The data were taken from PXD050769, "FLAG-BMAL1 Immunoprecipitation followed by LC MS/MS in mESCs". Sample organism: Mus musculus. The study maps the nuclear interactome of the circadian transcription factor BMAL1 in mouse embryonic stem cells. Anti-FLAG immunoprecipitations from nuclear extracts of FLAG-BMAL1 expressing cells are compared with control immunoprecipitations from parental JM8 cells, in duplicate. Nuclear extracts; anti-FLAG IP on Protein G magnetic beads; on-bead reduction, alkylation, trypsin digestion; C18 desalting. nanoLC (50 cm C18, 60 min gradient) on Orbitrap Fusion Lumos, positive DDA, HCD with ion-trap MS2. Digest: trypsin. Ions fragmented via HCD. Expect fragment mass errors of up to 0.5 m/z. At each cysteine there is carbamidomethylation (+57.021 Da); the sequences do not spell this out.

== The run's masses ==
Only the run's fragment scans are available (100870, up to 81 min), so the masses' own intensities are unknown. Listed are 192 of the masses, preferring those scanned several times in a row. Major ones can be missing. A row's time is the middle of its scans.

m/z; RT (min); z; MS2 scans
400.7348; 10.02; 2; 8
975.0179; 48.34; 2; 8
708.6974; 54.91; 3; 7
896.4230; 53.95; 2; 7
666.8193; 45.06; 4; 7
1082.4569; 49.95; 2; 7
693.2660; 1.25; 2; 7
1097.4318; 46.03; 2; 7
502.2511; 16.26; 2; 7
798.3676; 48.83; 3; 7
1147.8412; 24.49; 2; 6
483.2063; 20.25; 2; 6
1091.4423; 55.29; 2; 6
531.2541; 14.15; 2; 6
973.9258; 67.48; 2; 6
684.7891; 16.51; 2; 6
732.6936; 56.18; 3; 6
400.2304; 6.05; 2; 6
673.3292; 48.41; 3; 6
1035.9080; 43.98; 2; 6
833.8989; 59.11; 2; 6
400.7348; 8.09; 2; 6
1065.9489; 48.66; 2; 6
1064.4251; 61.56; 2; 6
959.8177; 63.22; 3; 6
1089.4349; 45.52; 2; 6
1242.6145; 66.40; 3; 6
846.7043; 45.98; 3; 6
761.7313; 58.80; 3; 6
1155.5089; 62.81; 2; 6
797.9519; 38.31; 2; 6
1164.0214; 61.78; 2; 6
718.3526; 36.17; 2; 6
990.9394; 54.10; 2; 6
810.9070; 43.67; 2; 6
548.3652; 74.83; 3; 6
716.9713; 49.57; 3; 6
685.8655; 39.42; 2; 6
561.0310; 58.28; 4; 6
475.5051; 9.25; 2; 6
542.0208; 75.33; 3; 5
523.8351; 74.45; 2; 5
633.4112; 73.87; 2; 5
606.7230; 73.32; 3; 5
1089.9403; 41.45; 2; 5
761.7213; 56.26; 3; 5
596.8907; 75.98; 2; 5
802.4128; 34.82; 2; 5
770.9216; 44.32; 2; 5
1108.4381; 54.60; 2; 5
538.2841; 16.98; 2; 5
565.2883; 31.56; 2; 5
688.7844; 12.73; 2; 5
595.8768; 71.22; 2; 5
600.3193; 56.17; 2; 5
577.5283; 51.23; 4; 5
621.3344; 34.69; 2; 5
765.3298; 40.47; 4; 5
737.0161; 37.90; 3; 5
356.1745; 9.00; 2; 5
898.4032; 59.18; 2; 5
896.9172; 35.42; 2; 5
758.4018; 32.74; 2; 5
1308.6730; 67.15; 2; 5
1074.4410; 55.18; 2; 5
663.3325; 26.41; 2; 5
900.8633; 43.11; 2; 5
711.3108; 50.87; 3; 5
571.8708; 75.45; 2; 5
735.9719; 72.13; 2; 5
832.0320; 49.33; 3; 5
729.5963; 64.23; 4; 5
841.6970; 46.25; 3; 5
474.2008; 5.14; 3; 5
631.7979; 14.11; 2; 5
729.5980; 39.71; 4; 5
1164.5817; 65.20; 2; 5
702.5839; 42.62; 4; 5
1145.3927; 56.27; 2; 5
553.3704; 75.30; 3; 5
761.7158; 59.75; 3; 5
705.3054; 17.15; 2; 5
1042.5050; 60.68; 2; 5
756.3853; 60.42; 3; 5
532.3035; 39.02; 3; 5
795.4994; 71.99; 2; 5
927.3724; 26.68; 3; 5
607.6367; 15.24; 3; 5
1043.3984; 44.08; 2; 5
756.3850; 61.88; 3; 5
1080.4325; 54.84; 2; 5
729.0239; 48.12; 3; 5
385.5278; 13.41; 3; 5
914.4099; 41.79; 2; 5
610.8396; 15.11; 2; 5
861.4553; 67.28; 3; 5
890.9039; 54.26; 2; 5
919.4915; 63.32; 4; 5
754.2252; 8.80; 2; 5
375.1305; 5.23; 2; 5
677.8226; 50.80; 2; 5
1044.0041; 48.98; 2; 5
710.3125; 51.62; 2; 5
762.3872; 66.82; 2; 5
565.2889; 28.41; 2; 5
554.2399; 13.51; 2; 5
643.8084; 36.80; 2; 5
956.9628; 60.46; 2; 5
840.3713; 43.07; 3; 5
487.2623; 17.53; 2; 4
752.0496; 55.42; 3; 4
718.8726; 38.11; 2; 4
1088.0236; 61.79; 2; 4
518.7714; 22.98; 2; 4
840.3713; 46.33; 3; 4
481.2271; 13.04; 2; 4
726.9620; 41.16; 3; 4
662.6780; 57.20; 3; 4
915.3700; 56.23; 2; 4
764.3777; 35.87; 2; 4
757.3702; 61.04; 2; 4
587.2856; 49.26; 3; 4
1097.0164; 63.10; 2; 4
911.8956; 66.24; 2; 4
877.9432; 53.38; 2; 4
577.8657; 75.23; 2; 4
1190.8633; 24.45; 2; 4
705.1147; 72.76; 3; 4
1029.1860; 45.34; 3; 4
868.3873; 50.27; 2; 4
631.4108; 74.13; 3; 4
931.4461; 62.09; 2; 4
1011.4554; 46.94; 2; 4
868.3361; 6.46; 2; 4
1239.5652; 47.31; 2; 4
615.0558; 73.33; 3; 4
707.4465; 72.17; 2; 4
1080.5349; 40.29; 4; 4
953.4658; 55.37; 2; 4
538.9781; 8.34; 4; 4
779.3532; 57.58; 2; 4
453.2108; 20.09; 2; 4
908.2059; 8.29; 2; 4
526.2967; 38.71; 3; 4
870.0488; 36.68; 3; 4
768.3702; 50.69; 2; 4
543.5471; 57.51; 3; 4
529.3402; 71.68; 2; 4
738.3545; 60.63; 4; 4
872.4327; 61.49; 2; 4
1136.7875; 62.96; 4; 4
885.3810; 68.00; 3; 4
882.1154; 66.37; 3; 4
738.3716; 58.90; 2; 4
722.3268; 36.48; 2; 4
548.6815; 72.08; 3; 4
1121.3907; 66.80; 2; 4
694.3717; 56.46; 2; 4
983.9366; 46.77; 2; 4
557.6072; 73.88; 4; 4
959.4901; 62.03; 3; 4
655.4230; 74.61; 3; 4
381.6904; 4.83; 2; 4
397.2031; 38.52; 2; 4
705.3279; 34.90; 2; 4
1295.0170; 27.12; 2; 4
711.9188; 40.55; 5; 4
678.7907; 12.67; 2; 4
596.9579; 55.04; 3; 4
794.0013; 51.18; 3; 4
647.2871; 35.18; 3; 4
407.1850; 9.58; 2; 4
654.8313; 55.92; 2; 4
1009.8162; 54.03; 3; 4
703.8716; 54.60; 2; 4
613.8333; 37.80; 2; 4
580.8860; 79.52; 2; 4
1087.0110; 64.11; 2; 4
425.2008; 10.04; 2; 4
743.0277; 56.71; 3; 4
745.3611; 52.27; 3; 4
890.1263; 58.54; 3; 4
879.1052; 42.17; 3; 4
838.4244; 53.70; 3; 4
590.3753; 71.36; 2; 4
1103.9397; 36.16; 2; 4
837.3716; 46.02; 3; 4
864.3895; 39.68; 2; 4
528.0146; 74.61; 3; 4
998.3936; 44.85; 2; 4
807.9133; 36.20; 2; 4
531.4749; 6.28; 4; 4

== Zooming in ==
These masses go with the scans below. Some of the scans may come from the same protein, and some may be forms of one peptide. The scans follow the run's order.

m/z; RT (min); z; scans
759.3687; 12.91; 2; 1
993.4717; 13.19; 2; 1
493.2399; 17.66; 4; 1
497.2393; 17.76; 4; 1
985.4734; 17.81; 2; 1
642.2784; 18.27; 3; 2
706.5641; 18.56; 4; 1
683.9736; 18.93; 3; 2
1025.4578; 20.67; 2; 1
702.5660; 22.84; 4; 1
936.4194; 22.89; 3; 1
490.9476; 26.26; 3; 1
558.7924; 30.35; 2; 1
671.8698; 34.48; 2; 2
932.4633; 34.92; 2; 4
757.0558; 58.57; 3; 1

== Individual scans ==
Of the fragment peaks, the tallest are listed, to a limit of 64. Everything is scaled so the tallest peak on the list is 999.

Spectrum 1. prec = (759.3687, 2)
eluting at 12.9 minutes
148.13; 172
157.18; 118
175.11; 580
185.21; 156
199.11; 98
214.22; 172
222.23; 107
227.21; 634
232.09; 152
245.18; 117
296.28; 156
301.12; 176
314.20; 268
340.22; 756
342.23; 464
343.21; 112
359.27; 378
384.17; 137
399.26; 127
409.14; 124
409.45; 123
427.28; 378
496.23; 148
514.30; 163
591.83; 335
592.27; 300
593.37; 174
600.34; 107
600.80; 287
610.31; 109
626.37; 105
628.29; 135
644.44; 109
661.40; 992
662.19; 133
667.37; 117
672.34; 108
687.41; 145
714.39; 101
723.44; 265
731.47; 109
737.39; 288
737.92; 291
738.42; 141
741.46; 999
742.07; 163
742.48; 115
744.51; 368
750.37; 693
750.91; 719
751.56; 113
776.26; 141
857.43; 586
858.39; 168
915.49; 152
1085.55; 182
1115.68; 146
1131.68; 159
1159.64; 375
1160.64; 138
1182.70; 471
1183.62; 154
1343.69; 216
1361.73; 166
Top hit: SGSSPGLRDGSGTPSR
How sure: high, 90%
Could also be: n/a
From: Serine/arginine repetitive matrix protein 2 (Srrm2, Q8BTI8)
Ions assigned: 661.40 = y7; 750.37 = prec-H2O++; 857.43 = b9; 175.11 = y1; 342.23 = y3-NH3; 359.27 = y3; 1159.64 = b13; 1343.69 = b15; 1085.55 = y11-NH3; 301.12 = b4-H2O; 214.22 = b3-H2O; 858.39 = b9 isotope; 232.09 = b3; 915.49 = y9-NH3; 687.41 = y14++; 1160.64 = b13 isotope; 157.18 = y1-H2O; 245.18 = y2-NH3; 672.34 = b15++; 600.34 = y12++

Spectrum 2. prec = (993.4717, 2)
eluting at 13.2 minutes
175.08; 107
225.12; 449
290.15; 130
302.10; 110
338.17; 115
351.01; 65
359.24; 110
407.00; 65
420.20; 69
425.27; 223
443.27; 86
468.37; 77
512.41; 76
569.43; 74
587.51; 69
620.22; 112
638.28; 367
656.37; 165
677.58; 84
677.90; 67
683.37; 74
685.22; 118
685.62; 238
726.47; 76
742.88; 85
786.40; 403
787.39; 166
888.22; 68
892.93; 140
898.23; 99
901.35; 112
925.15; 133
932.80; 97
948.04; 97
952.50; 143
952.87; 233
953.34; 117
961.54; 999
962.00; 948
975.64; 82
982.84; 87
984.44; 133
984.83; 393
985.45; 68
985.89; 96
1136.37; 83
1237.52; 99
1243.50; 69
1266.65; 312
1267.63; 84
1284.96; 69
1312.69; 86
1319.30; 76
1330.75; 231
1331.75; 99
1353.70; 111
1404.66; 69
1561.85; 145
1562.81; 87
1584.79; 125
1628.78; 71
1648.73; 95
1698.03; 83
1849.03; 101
Top hit: HSLSGSSPGM(ox)KDTPQTPSR
How sure: very high, 98%
Could also be: n/a
From: Serine/arginine repetitive matrix protein 2 (Srrm2, Q8BTI8)
Ions assigned: 225.12 = b2; 786.40 = y7; 984.83 = prec-H2O++; 638.28 = b7-H2O; 685.62 = y6; 1330.75 = y12; 425.27 = b4; 787.39 = y7 isotope; 656.37 = b7; 1561.85 = y15; 925.15 = y18++; 338.17 = b3; 901.35 = y8; 359.24 = y3; 175.08 = y1; 1849.03 = y18; 1331.75 = y12 isotope; 1648.73 = y16; 1562.81 = y15 isotope; 1312.69 = y12-H2O; 443.27 = y4-NH3; 569.43 = b6; 407.00 = b4-H2O

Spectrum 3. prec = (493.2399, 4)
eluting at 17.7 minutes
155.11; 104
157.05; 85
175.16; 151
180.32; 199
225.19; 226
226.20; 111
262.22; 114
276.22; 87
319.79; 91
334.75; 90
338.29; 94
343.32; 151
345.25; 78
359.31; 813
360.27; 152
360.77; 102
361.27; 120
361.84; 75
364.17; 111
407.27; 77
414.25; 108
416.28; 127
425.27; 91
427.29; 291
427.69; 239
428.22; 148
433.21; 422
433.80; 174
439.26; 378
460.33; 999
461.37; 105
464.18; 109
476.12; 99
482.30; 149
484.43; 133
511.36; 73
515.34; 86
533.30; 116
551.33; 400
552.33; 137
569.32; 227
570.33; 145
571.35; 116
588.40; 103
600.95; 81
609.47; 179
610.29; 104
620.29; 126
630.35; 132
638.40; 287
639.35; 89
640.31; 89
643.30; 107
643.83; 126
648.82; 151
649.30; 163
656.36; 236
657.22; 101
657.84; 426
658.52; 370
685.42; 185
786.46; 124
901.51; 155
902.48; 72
Relative to scan 2, this peptide measures about 16.00 Da lighter. Recurring here: that scan's b4, b6, b7, y1, y3, y6, y7 and y8.
Top hit: HSLSGSSPGMKDTPQTPSR
How sure: very high, 99%
Could also be: n/a
From: Serine/arginine repetitive matrix protein 2 (Srrm2, Q8BTI8)
Ions assigned: 460.33 = y4; 359.31 = y3; 657.84 = y12++; 551.33 = b6-H2O; 439.26 = y12+++; 638.40 = b7-H2O; 656.36 = b7; 569.32 = b6; 225.19 = b2; 180.32 = y3++; 685.42 = y6; 609.47 = y11++; 901.51 = y8; 360.27 = y3 isotope; 175.16 = y1; 482.30 = b5; 552.33 = b6-H2O isotope; 786.46 = y7; 262.22 = y2; 643.30 = b13++; 461.37 = y4 isotope; 588.40 = y5; 657.22 = b7 isotope; 338.29 = b3; 425.27 = b4; 639.35 = b7-H2O isotope; 515.34 = y9++; 407.27 = b4-H2O; 902.48 = y8 isotope

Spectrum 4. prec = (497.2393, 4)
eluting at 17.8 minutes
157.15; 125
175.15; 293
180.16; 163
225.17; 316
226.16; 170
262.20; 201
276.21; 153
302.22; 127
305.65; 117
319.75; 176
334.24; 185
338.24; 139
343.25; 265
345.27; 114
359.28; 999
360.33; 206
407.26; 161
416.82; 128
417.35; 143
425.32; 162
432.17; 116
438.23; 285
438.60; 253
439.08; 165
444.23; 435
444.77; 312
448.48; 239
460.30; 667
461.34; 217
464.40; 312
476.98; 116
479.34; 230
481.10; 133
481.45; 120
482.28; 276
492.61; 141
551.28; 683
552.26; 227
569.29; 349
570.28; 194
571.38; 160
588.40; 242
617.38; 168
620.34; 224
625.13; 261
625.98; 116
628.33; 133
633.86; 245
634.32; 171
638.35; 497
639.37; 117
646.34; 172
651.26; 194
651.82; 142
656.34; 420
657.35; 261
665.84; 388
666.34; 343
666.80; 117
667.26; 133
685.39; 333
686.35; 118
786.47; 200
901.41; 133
Same neutral mass as scan 2, in a different charge state, but 5 min later. Shared peaks include that scan's b4, b6, b7, y1, y3, y6, y7 and y8.
Top hit: HSLSGSSPGM(ox)KDTPQTPSR
How sure: very high, 99%
Could also be: n/a
From: Serine/arginine repetitive matrix protein 2 (Srrm2, Q8BTI8)
Ions assigned: 359.28 = y3; 551.28 = b6-H2O; 460.30 = y4; 638.35 = b7-H2O; 444.23 = y12+++; 656.34 = b7; 665.84 = y12++; 569.29 = b6; 685.39 = y6; 225.17 = b2; 175.15 = y1; 482.28 = b5; 588.40 = y5; 479.34 = b10++; 552.26 = b6-H2O isotope; 461.34 = y4 isotope; 360.33 = y3 isotope; 262.20 = y2; 786.47 = y7; 651.26 = b13++; 180.16 = y3++; 425.32 = b4; 407.26 = b4-H2O; 338.24 = b3; 628.33 = a7; 901.41 = y8; 157.15 = y1-H2O; 686.35 = y6 isotope; 639.37 = b7-H2O isotope

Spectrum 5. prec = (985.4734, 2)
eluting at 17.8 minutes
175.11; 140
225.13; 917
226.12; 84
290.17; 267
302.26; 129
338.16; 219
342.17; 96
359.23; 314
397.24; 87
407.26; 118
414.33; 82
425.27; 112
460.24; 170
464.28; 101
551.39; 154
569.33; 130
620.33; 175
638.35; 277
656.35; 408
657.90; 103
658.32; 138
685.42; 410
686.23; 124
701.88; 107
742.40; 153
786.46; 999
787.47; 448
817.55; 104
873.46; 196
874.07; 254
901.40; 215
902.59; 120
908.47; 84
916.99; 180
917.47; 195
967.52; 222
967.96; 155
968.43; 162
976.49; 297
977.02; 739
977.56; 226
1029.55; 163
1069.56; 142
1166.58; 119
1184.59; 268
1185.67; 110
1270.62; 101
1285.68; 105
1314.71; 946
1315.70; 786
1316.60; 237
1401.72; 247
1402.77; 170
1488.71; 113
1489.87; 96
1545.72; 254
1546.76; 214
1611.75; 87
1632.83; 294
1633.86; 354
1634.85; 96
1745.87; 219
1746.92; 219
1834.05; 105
The same neutral mass as scan 3, at another charge and at about the same time. The peaks in common include that scan's b7, y1, y3, y4, y6, y7, y8 and y12++.
Top hit: HSLSGSSPGMKDTPQTPSR
How sure: very high, 99%
Could also be: n/a
From: Serine/arginine repetitive matrix protein 2 (Srrm2, Q8BTI8)
Ions assigned: 786.46 = y7; 1314.71 = y12; 225.13 = b2; 1315.70 = y12 isotope; 787.47 = y7 isotope; 685.42 = y6; 656.35 = b7; 1633.86 = y16 isotope; 359.23 = y3; 976.49 = prec-H2O++; 1632.83 = y16; 638.35 = b7-H2O; 1184.59 = b12; 1545.72 = y15; 1401.72 = y13; 1746.92 = y17 isotope; 338.16 = b3; 1745.87 = y17; 901.40 = y8; 1546.76 = y15 isotope; 873.46 = y17++; 916.99 = y18++; 460.24 = y4; 1402.77 = y13 isotope; 1029.55 = y9; 551.39 = b6-H2O; 1069.56 = b11; 175.11 = y1; 658.32 = y12++; 569.33 = b6; 686.23 = y6 isotope; 902.59 = y8 isotope; 1166.58 = b12-H2O; 407.26 = b4-H2O; 1488.71 = y14; 425.27 = b4; 1185.67 = b12 isotope; 1285.68 = b13; 464.28 = b5-H2O; 1489.87 = y14 isotope; 342.17 = y3-NH3; 397.24 = a4; 1611.75 = b16

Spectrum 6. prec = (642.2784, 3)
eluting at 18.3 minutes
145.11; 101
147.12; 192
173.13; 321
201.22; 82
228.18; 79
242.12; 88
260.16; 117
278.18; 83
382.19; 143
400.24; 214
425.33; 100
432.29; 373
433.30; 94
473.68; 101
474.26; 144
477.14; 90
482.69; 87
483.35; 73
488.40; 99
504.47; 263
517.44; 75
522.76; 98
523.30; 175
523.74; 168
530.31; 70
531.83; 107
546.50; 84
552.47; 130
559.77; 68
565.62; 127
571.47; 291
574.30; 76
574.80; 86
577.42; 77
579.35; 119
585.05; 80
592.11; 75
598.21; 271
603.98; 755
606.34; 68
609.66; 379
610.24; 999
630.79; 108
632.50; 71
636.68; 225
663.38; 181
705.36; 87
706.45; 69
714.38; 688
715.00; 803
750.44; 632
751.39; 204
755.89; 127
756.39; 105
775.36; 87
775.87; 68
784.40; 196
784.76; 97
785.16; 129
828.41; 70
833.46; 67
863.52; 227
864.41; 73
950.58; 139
Top hit: DGSGT(ph)PSRHSLSGSSPGMK
How sure: high, 95%
Could also be: n/a
From: Serine/arginine repetitive matrix protein 2 (Srrm2, Q8BTI8)
Ions assigned: 603.98 = y18+++; 714.38 = y14++; 750.44 = y8; 609.66 = prec-H3PO4+++; 432.29 = y4; 173.13 = b2; 863.52 = y9; 636.68 = prec-H2O+++; 400.24 = b5-H3PO4; 751.39 = y8 isotope; 147.12 = y1; 663.38 = y7; 950.58 = y10; 531.83 = b10++; 145.11 = a2; 488.40 = b9++; 522.76 = b10-H2O++; 433.30 = y4 isotope; 242.12 = b3-H2O; 775.36 = b17-H3PO4++; 482.69 = b10-H3PO4++; 278.18 = y2; 585.05 = y17+++; 517.44 = b17-H3PO4+++; 864.41 = y9 isotope; 606.34 = y6; 833.46 = y16++

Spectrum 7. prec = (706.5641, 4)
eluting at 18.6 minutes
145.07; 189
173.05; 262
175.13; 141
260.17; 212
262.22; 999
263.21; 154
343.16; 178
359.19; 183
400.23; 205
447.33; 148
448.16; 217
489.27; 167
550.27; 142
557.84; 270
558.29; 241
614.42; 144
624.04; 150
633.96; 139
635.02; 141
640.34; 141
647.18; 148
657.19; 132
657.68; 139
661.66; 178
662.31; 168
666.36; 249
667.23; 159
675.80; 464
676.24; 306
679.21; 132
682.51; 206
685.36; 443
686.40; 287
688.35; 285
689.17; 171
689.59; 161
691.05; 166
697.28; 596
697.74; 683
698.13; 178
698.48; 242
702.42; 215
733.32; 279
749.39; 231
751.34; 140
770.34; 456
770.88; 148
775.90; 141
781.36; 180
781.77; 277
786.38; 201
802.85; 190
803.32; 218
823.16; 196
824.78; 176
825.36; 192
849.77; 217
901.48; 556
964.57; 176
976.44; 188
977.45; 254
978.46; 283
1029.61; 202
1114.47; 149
Against scan 2, this peptide measures about 837.30 Da heavier. The peaks in common include scan 2's y1, y3, y6, y7 and y8.
Top hit: DGSGT(ph)PSRHSLSGSSPGM(ox)KDTPQTPSR
How sure: low, 50%
Could also be: DGSGTPSRHS(ph)LSGSSPGM(ox)KDTPQTPSR (very low, 15%); DGS(ph)GTPSRHSLSGSSPGM(ox)KDTPQTPSR (very low, 10%); DGSGTPS(ph)RHSLSGSSPGM(ox)KDTPQTPSR (very low, 10%)
These differ only in where the modification sits.
From: Serine/arginine repetitive matrix protein 2 (Srrm2, Q8BTI8)
Ions assigned (best match): 262.22 = y2; 901.48 = y8; 685.36 = y6; 173.05 = b2; 702.42 = prec-H2O++++; 260.17 = b3; 400.23 = b5-H3PO4; 1029.61 = y9; 786.38 = y7; 145.07 = a2; 359.19 = y3; 781.36 = y15++; 824.78 = y16++ or b17++; 550.27 = b17+++ or y16+++; 175.13 = y1

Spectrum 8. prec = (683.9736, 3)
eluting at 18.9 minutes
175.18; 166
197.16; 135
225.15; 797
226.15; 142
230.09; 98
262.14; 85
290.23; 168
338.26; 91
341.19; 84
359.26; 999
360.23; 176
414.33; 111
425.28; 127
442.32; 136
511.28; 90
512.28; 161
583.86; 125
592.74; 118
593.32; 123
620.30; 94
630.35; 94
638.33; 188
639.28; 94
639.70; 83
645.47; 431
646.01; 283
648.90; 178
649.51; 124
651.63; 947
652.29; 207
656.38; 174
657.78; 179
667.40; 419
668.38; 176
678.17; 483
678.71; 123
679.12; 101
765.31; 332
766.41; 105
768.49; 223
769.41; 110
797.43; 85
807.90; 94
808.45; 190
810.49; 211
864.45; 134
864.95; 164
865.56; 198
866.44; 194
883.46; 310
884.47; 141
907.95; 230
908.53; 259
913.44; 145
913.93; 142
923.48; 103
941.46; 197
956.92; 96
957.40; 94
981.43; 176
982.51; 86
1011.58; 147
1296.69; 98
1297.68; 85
Compared with scan 5, this peptide measures about 79.97 Da heavier. The peaks in common include that scan's b2, b3, b4, b7, y1 and y3. Shifted by that mass, divided by the ion's charge: that scan's y6 to 765.31, y7 to 866.44, y8 to 981.43, y17++ to 913.44, y18++ to 956.92.
Top hit: HSLSGSSPGMKDTPQT(ph)PSR
How sure: very high, 98%
Could also be: n/a
From: Serine/arginine repetitive matrix protein 2 (Srrm2, Q8BTI8)
Ions assigned: 359.26 = y3; 651.63 = prec-H3PO4+++; 225.15 = b2; 678.17 = prec-H2O+++; 667.40 = y6-H3PO4; 765.31 = y6; 883.46 = y8-H3PO4; 907.95 = y18-H3PO4++; 768.49 = y7-H3PO4; 810.49 = b9; 941.46 = b10; 866.44 = y7; 638.33 = b7-H2O or y18+++; 648.90 = y12-H3PO4++; 981.43 = y8; 360.23 = y3 isotope; 656.38 = b7; 175.18 = y1; 1011.58 = y9-H3PO4; 913.44 = y17++; 884.47 = y8-H3PO4 isotope; 442.32 = y4-H3PO4; 197.16 = a2; 864.45 = y17-H3PO4++; 425.28 = b4; 583.86 = b12-H2O++; 649.51 = y11++; 592.74 = b12++; 769.41 = y7-H3PO4 isotope; 766.41 = y6 isotope; 923.48 = b10-H2O; 1296.69 = y12-H3PO4; 956.92 = y18++; 807.90 = y16-H3PO4++; 338.26 = b3; 982.51 = y8 isotope; 797.43 = b16-H3PO4++; 262.14 = y2

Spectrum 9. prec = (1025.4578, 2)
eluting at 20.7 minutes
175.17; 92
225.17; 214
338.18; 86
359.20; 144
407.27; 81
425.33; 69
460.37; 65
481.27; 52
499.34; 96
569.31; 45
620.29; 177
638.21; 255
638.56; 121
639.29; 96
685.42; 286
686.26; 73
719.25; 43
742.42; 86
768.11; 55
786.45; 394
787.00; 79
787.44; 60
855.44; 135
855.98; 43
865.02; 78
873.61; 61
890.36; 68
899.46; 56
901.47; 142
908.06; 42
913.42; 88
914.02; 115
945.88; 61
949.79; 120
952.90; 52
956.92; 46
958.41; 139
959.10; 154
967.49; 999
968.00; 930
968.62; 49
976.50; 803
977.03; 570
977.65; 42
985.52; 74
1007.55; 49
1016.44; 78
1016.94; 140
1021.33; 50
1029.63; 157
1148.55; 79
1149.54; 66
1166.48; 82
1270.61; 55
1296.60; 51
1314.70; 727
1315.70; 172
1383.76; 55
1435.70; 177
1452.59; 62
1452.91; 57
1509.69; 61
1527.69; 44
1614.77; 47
The same neutral mass as scan 8, at another charge, but 2 min later. A modification may sit on another residue here, which would move the fragments between the two sites. Recurring here: that scan's b2, b3, b4, y1, y3, y17++ and y18++.
Top hit: HSLSGSS(ph)PGMKDTPQTPSR
How sure: very high, 98%
Could also be: n/a
From: Serine/arginine repetitive matrix protein 2 (Srrm2, Q8BTI8)
Ions assigned: 976.50 = prec-H3PO4++; 1314.70 = y12; 786.45 = y7; 685.42 = y6; 638.21 = b7-H3PO4; 225.17 = b2; 1315.70 = y12 isotope; 1029.63 = y9; 359.20 = y3; 901.47 = y8; 175.17 = y1; 913.42 = y17++; 338.18 = b3; 1166.48 = b12-H3PO4; 407.27 = b4-H2O; 1016.44 = prec-H2O++; 686.26 = y6 isotope; 425.33 = b4; 890.36 = b9; 1149.54 = b11; 460.37 = y4; 1383.76 = y13-H3PO4; 1296.60 = y12-H2O; 1021.33 = b10; 1614.77 = y16-H3PO4; 956.92 = y18++; 569.31 = b6; 1527.69 = y15-H3PO4; 719.25 = b7-NH3; 908.06 = y18-H3PO4++

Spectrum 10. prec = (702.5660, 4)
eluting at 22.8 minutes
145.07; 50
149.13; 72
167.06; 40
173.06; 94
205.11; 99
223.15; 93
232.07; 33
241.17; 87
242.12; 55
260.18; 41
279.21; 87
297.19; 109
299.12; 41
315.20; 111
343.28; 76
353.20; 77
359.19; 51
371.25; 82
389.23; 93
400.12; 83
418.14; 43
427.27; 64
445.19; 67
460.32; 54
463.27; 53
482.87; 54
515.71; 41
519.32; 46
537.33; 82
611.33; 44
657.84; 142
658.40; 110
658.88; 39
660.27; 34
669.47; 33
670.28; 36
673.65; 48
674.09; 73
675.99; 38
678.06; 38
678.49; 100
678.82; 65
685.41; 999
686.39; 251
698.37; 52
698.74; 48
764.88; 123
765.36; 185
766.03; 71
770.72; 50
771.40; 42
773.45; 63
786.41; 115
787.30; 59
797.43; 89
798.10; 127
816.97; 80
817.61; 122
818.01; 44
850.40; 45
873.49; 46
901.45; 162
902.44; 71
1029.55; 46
Top hit: DGSGTPS(ph)RHSLSGSSPGMKDTPQTPSR
How sure: very low, 35%
Could also be: DGSGTPSRHS(ph)LSGSSPGMKDTPQTPSR (very low, 35%); DGSGT(ph)PSRHSLSGSSPGMKDTPQTPSR (very low, 15%)
These differ only in where the modification sits.
From: Serine/arginine repetitive matrix protein 2 (Srrm2, Q8BTI8)
Ions assigned (best match): 685.41 = y6; 686.39 = y6 isotope; 901.45 = y8; 786.41 = y7; 678.49 = prec-H3PO4++++; 173.06 = b2; 797.43 = y22+++; 400.12 = b5-H2O; 902.44 = y8 isotope; 773.45 = y15++; 787.30 = y7 isotope; 460.32 = y4; 482.87 = b10-H3PO4++; 359.19 = y3; 145.07 = a2; 1029.55 = y9; 611.33 = b13-H3PO4++; 418.14 = b5; 260.18 = b3; 299.12 = b4-H2O; 660.27 = b13++; 232.07 = a3

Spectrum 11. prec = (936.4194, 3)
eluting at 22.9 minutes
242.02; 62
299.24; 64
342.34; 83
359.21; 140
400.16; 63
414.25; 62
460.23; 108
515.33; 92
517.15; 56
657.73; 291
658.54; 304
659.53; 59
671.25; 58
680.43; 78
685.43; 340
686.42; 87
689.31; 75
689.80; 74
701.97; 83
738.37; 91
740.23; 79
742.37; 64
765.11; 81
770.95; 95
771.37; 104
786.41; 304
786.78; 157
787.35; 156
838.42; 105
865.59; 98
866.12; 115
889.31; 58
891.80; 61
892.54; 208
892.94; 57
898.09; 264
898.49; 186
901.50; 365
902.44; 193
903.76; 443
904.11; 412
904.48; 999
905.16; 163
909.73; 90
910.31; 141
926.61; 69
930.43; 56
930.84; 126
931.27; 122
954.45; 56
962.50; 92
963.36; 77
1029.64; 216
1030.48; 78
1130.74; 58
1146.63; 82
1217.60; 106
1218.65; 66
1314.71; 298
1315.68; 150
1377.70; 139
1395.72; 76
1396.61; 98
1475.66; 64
Top hit: DGSGT(ph)PSRHSLSGSSPGMKDTPQTPSR
How sure: low, 45%
Could also be: DGS(ph)GTPSRHSLSGSSPGMKDTPQTPSR (very low, 25%); DGSGTPSRHSLSGSS(ph)PGMKDTPQTPSR (very low, 5%)
These differ only in where the modification sits.
From: Serine/arginine repetitive matrix protein 2 (Srrm2, Q8BTI8), if the peptide is right
Ions assigned (best match): 903.76 = prec-H3PO4+++; 901.50 = y8; 685.43 = y6; 786.41 = y7; 1314.71 = y12; 657.73 = y19+++ or y12++; 898.09 = y26+++; 1029.64 = y9; 902.44 = y8 isotope; 1315.68 = y12 isotope; 359.21 = y3; 930.84 = prec-H2O+++; 460.23 = y4; 1217.60 = y11; 838.42 = b8; 770.95 = y22+++; 515.33 = y9++; 962.50 = b20-H3PO4++; 738.37 = b15-H2O++ or y21+++; 686.42 = y6 isotope; 1146.63 = y22-H2O++; 1030.48 = y9 isotope; 1395.72 = b15-H3PO4; 1218.65 = y11 isotope; 1475.66 = b15-H2O; 299.24 = b4-H2O; 400.16 = b5-H3PO4

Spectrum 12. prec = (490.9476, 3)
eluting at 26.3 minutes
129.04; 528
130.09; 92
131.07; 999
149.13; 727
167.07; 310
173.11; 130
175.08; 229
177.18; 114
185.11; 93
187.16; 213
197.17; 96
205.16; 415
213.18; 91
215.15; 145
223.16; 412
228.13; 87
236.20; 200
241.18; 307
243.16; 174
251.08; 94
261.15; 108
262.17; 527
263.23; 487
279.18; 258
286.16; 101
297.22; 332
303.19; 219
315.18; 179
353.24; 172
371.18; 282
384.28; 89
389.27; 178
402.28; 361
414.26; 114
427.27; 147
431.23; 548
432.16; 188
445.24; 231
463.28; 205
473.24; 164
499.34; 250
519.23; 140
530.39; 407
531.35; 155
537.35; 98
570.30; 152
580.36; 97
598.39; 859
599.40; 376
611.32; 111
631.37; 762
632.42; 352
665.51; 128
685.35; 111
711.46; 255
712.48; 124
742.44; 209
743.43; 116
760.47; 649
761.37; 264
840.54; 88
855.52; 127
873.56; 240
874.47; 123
Top hit: KVSSPVLETVQQR
How sure: very high, 99%
Could also be: n/a
From: Serine/arginine repetitive matrix protein 2 (Srrm2, Q8BTI8)
Ions assigned: 598.39 = b6; 631.37 = y5; 760.47 = y6; 431.23 = y3; 530.39 = y4; 599.40 = b6 isotope; 402.28 = b4; 632.42 = y5 isotope; 297.22 = b3-H2O; 761.37 = y6 isotope; 711.46 = b7; 499.34 = b5; 873.56 = y7; 175.08 = y1; 303.19 = y2; 432.16 = y3 isotope; 315.18 = b3; 531.35 = y4 isotope; 712.48 = b7 isotope; 874.47 = y7 isotope; 414.26 = y3-NH3; 286.16 = y2-NH3; 580.36 = b6-H2O; 384.28 = b4-H2O; 840.54 = b8; 228.13 = b2

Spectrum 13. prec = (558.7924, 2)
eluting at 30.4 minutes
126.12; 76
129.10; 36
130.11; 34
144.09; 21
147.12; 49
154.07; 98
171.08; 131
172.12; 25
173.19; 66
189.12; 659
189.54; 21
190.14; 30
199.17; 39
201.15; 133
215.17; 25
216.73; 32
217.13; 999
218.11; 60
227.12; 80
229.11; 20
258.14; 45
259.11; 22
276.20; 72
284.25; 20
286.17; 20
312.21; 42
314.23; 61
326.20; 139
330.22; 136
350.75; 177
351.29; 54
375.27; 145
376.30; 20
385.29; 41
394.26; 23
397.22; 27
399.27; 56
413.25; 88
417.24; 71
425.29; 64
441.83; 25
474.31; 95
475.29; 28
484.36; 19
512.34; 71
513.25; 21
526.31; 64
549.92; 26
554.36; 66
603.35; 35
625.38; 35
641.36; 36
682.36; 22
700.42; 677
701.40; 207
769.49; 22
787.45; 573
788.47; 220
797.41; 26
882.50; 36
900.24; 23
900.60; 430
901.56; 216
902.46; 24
Top hit: SELSPEVVEK
How sure: very high, 99%
Could also be: n/a
From: Serine/arginine repetitive matrix protein 2 (Srrm2, Q8BTI8)
Ions assigned: 217.13 = b2; 700.42 = y6; 189.12 = a2; 787.45 = y7; 900.60 = y8; 788.47 = y7 isotope; 901.56 = y8 isotope; 701.40 = y6 isotope; 350.75 = y6++; 375.27 = y3; 330.22 = b3; 474.31 = y4; 276.20 = y2; 417.24 = b4; 399.27 = b4-H2O; 147.12 = y1; 258.14 = y2-H2O; 312.21 = b3-H2O; 199.17 = b2-H2O; 129.10 = y1-H2O; 882.50 = y8-H2O; 625.38 = b6-H2O; 603.35 = y5; 475.29 = y4 isotope; 394.26 = y7++; 769.49 = y7-H2O; 682.36 = y6-H2O; 376.30 = y3 isotope

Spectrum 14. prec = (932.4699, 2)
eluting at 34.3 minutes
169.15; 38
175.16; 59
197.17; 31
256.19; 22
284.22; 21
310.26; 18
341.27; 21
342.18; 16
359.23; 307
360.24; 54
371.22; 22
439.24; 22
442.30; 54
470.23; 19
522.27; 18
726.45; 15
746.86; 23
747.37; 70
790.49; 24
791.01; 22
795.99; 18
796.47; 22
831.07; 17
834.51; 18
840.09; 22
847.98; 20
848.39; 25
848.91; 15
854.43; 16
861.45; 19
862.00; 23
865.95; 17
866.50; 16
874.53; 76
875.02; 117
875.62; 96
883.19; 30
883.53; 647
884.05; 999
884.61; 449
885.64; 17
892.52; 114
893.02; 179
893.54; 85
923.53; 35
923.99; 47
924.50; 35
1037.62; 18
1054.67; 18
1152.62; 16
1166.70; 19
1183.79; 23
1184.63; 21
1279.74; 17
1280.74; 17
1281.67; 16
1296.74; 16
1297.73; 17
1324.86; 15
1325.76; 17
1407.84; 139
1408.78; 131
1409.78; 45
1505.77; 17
Top hit: VSSPVLETVQQRT(ph)PSR
How sure: high, 85%
Could also be: VSSPVLETVQQRTPS(ph)R (very low, 10%)
These differ only in where the modification sits.
From: Serine/arginine repetitive matrix protein 2 (Srrm2, Q8BTI8)
Ions assigned (best match): 883.53 = prec-H3PO4++; 359.23 = y3; 1407.84 = b13-H3PO4; 1408.78 = b13-H3PO4 isotope; 175.16 = y1; 360.24 = y3 isotope; 169.15 = b2-H2O; 923.53 = prec-H2O++; 883.19 = y15++; 790.49 = y14-H3PO4++; 1183.79 = y10-H3PO4; 746.86 = y13-H3PO4++; 371.22 = b4; 256.19 = b3-H2O; 341.27 = y3-H2O; 1184.63 = y10-H3PO4 isotope; 1054.67 = y9-H3PO4; 1505.77 = b13; 854.43 = y7-H3PO4; 1296.74 = y11-H3PO4; 726.45 = y6-H3PO4

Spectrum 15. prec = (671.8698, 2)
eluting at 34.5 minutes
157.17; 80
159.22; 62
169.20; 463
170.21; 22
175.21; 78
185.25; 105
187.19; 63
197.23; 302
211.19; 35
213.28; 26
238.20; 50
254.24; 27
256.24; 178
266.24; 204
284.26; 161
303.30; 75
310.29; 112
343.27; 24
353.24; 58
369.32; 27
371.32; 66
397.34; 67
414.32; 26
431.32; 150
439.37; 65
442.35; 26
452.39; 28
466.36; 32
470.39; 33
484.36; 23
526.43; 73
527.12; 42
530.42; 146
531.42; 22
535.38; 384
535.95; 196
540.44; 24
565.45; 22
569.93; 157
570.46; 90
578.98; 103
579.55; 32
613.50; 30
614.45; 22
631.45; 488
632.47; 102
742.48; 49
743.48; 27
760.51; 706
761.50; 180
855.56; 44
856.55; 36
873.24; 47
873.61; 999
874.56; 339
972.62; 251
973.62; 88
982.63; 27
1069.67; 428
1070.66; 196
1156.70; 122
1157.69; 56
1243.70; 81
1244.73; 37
Against scan 12, this peptide measures about 128.10 Da lighter. Shared peaks include that scan's y1, y2, y3, y4, y5, y6 and y7. Shifted by that mass: scan 12's b3 to 187.19 (b2 here), b5 to 371.32 (b4 here), b6 to 470.39 (b5 here).
Top hit: VSSPVLETVQQR
How sure: very high, 99%
Could also be: n/a
From: Serine/arginine repetitive matrix protein 2 (Srrm2, Q8BTI8)
Ions assigned: 873.61 = y7; 760.51 = y6; 631.45 = y5; 169.20 = b2-H2O; 1069.67 = y9; 535.38 = y9++; 874.56 = y7 isotope; 972.62 = y8; 1070.66 = y9 isotope; 761.50 = y6 isotope; 256.24 = b3-H2O; 569.93 = y10-H2O++; 431.32 = y3; 530.42 = y4; 1156.70 = y10; 578.98 = y10++; 632.47 = y5 isotope; 973.62 = y8 isotope; 1243.70 = y11; 157.17 = y1-H2O; 175.21 = y1; 303.30 = y2; 371.32 = b4; 187.19 = b2; 159.22 = a2; 353.24 = b4-H2O; 1157.69 = y10 isotope; 742.48 = y6-H2O; 855.56 = y7-H2O; 1244.73 = y11 isotope; 470.39 = b5; 452.39 = b5-H2O; 442.35 = a5; 414.32 = y3-NH3; 343.27 = a4; 565.45 = b6-H2O; 531.42 = y4 isotope

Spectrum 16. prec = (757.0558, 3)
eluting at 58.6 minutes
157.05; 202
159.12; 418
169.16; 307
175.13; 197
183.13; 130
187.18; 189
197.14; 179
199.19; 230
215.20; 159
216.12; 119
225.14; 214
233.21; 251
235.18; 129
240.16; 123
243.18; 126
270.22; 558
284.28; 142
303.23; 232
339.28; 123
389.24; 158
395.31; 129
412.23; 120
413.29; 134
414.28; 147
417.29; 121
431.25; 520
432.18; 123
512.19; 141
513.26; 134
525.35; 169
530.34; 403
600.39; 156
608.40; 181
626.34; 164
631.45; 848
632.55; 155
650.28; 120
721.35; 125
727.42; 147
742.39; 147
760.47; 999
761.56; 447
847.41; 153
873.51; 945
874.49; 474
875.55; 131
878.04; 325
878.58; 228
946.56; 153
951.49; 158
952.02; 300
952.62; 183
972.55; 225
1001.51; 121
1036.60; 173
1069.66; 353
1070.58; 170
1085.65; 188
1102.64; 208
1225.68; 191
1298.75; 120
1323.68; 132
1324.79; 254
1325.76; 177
Against scan 12, this peptide measures about 798.32 Da heavier. Recurring here: that scan's y1, y2, y3, y4, y5, y6 and y7.
Top hit: VGLFSSQKVSS(ph)PVLETVQQR
How sure: high, 85%
Could also be: VGLFSSQKVS(ph)SPVLETVQQR (very low, 15%)
These differ only in where the modification sits.
From: Serine/arginine repetitive matrix protein 2 (Srrm2, Q8BTI8)
Ions assigned (best match): 760.47 = y6; 873.51 = y7; 631.45 = y5; 270.22 = b3; 431.25 = y3; 874.49 = y7 isotope; 761.56 = y6 isotope; 530.34 = y4; 1069.66 = y9; 878.04 = y16-H3PO4++; 1324.79 = y12-H3PO4; 303.23 = y2; 972.55 = y8; 1102.64 = b11-H3PO4; 157.05 = b2 or y1-H2O; 175.13 = y1; 1225.68 = y11-H3PO4; 1085.65 = y19++; 1325.76 = y12-H3PO4 isotope; 1036.60 = y19-H3PO4++; 1070.58 = y9 isotope; 389.24 = a4; 600.39 = b12-H3PO4++; 632.55 = y5 isotope; 847.41 = b8; 946.56 = b9; 742.39 = y6-H2O; 414.28 = y3-NH3; 413.29 = y3-H2O; 1323.68 = y11; 432.18 = y3 isotope; 417.29 = b4; 1298.75 = b13-H3PO4

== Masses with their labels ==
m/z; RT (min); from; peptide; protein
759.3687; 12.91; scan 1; SGSSPGLRDGSGTPSR; Srrm2
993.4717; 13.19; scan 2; HSLSGSSPGM(ox)KDTPQTPSR; Srrm2
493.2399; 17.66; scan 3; HSLSGSSPGMKDTPQTPSR; Srrm2
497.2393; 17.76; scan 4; HSLSGSSPGM(ox)KDTPQTPSR; Srrm2
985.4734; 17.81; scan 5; HSLSGSSPGMKDTPQTPSR; Srrm2
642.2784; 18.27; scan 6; DGSGT(ph)PSRHSLSGSSPGMK; Srrm2
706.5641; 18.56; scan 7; DGSGT(ph)PSRHSLSGSSPGM(ox)KDTPQTPSR (site uncertain); Srrm2
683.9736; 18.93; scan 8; HSLSGSSPGMKDTPQT(ph)PSR; Srrm2
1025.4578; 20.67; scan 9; HSLSGSS(ph)PGMKDTPQTPSR; Srrm2
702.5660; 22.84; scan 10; DGSGTPS(ph)RHSLSGSSPGMKDTPQTPSR (site uncertain); Srrm2
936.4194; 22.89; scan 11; DGSGT(ph)PSRHSLSGSSPGMKDTPQTPSR (only a guess); Srrm2, if the peptide is right
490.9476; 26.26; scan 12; KVSSPVLETVQQR; Srrm2
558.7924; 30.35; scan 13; SELSPEVVEK; Srrm2
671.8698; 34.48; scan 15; VSSPVLETVQQR; Srrm2
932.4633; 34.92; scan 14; VSSPVLETVQQRT(ph)PSR (site uncertain); Srrm2
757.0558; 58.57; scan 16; VGLFSSQKVSS(ph)PVLETVQQR (site uncertain); Srrm2

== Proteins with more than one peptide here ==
- Scans 1, 2, 3, 4, 5, 6, 7, 8, 9, 10, 12, 13, 14, 15 and 16: 9 peptides of Serine/arginine repetitive matrix protein 2 (Srrm2, Q8BTI8). These scans cover residues 1340-1373 and 1397-1431 of its 2703 residues. Scan 11 may belong here too.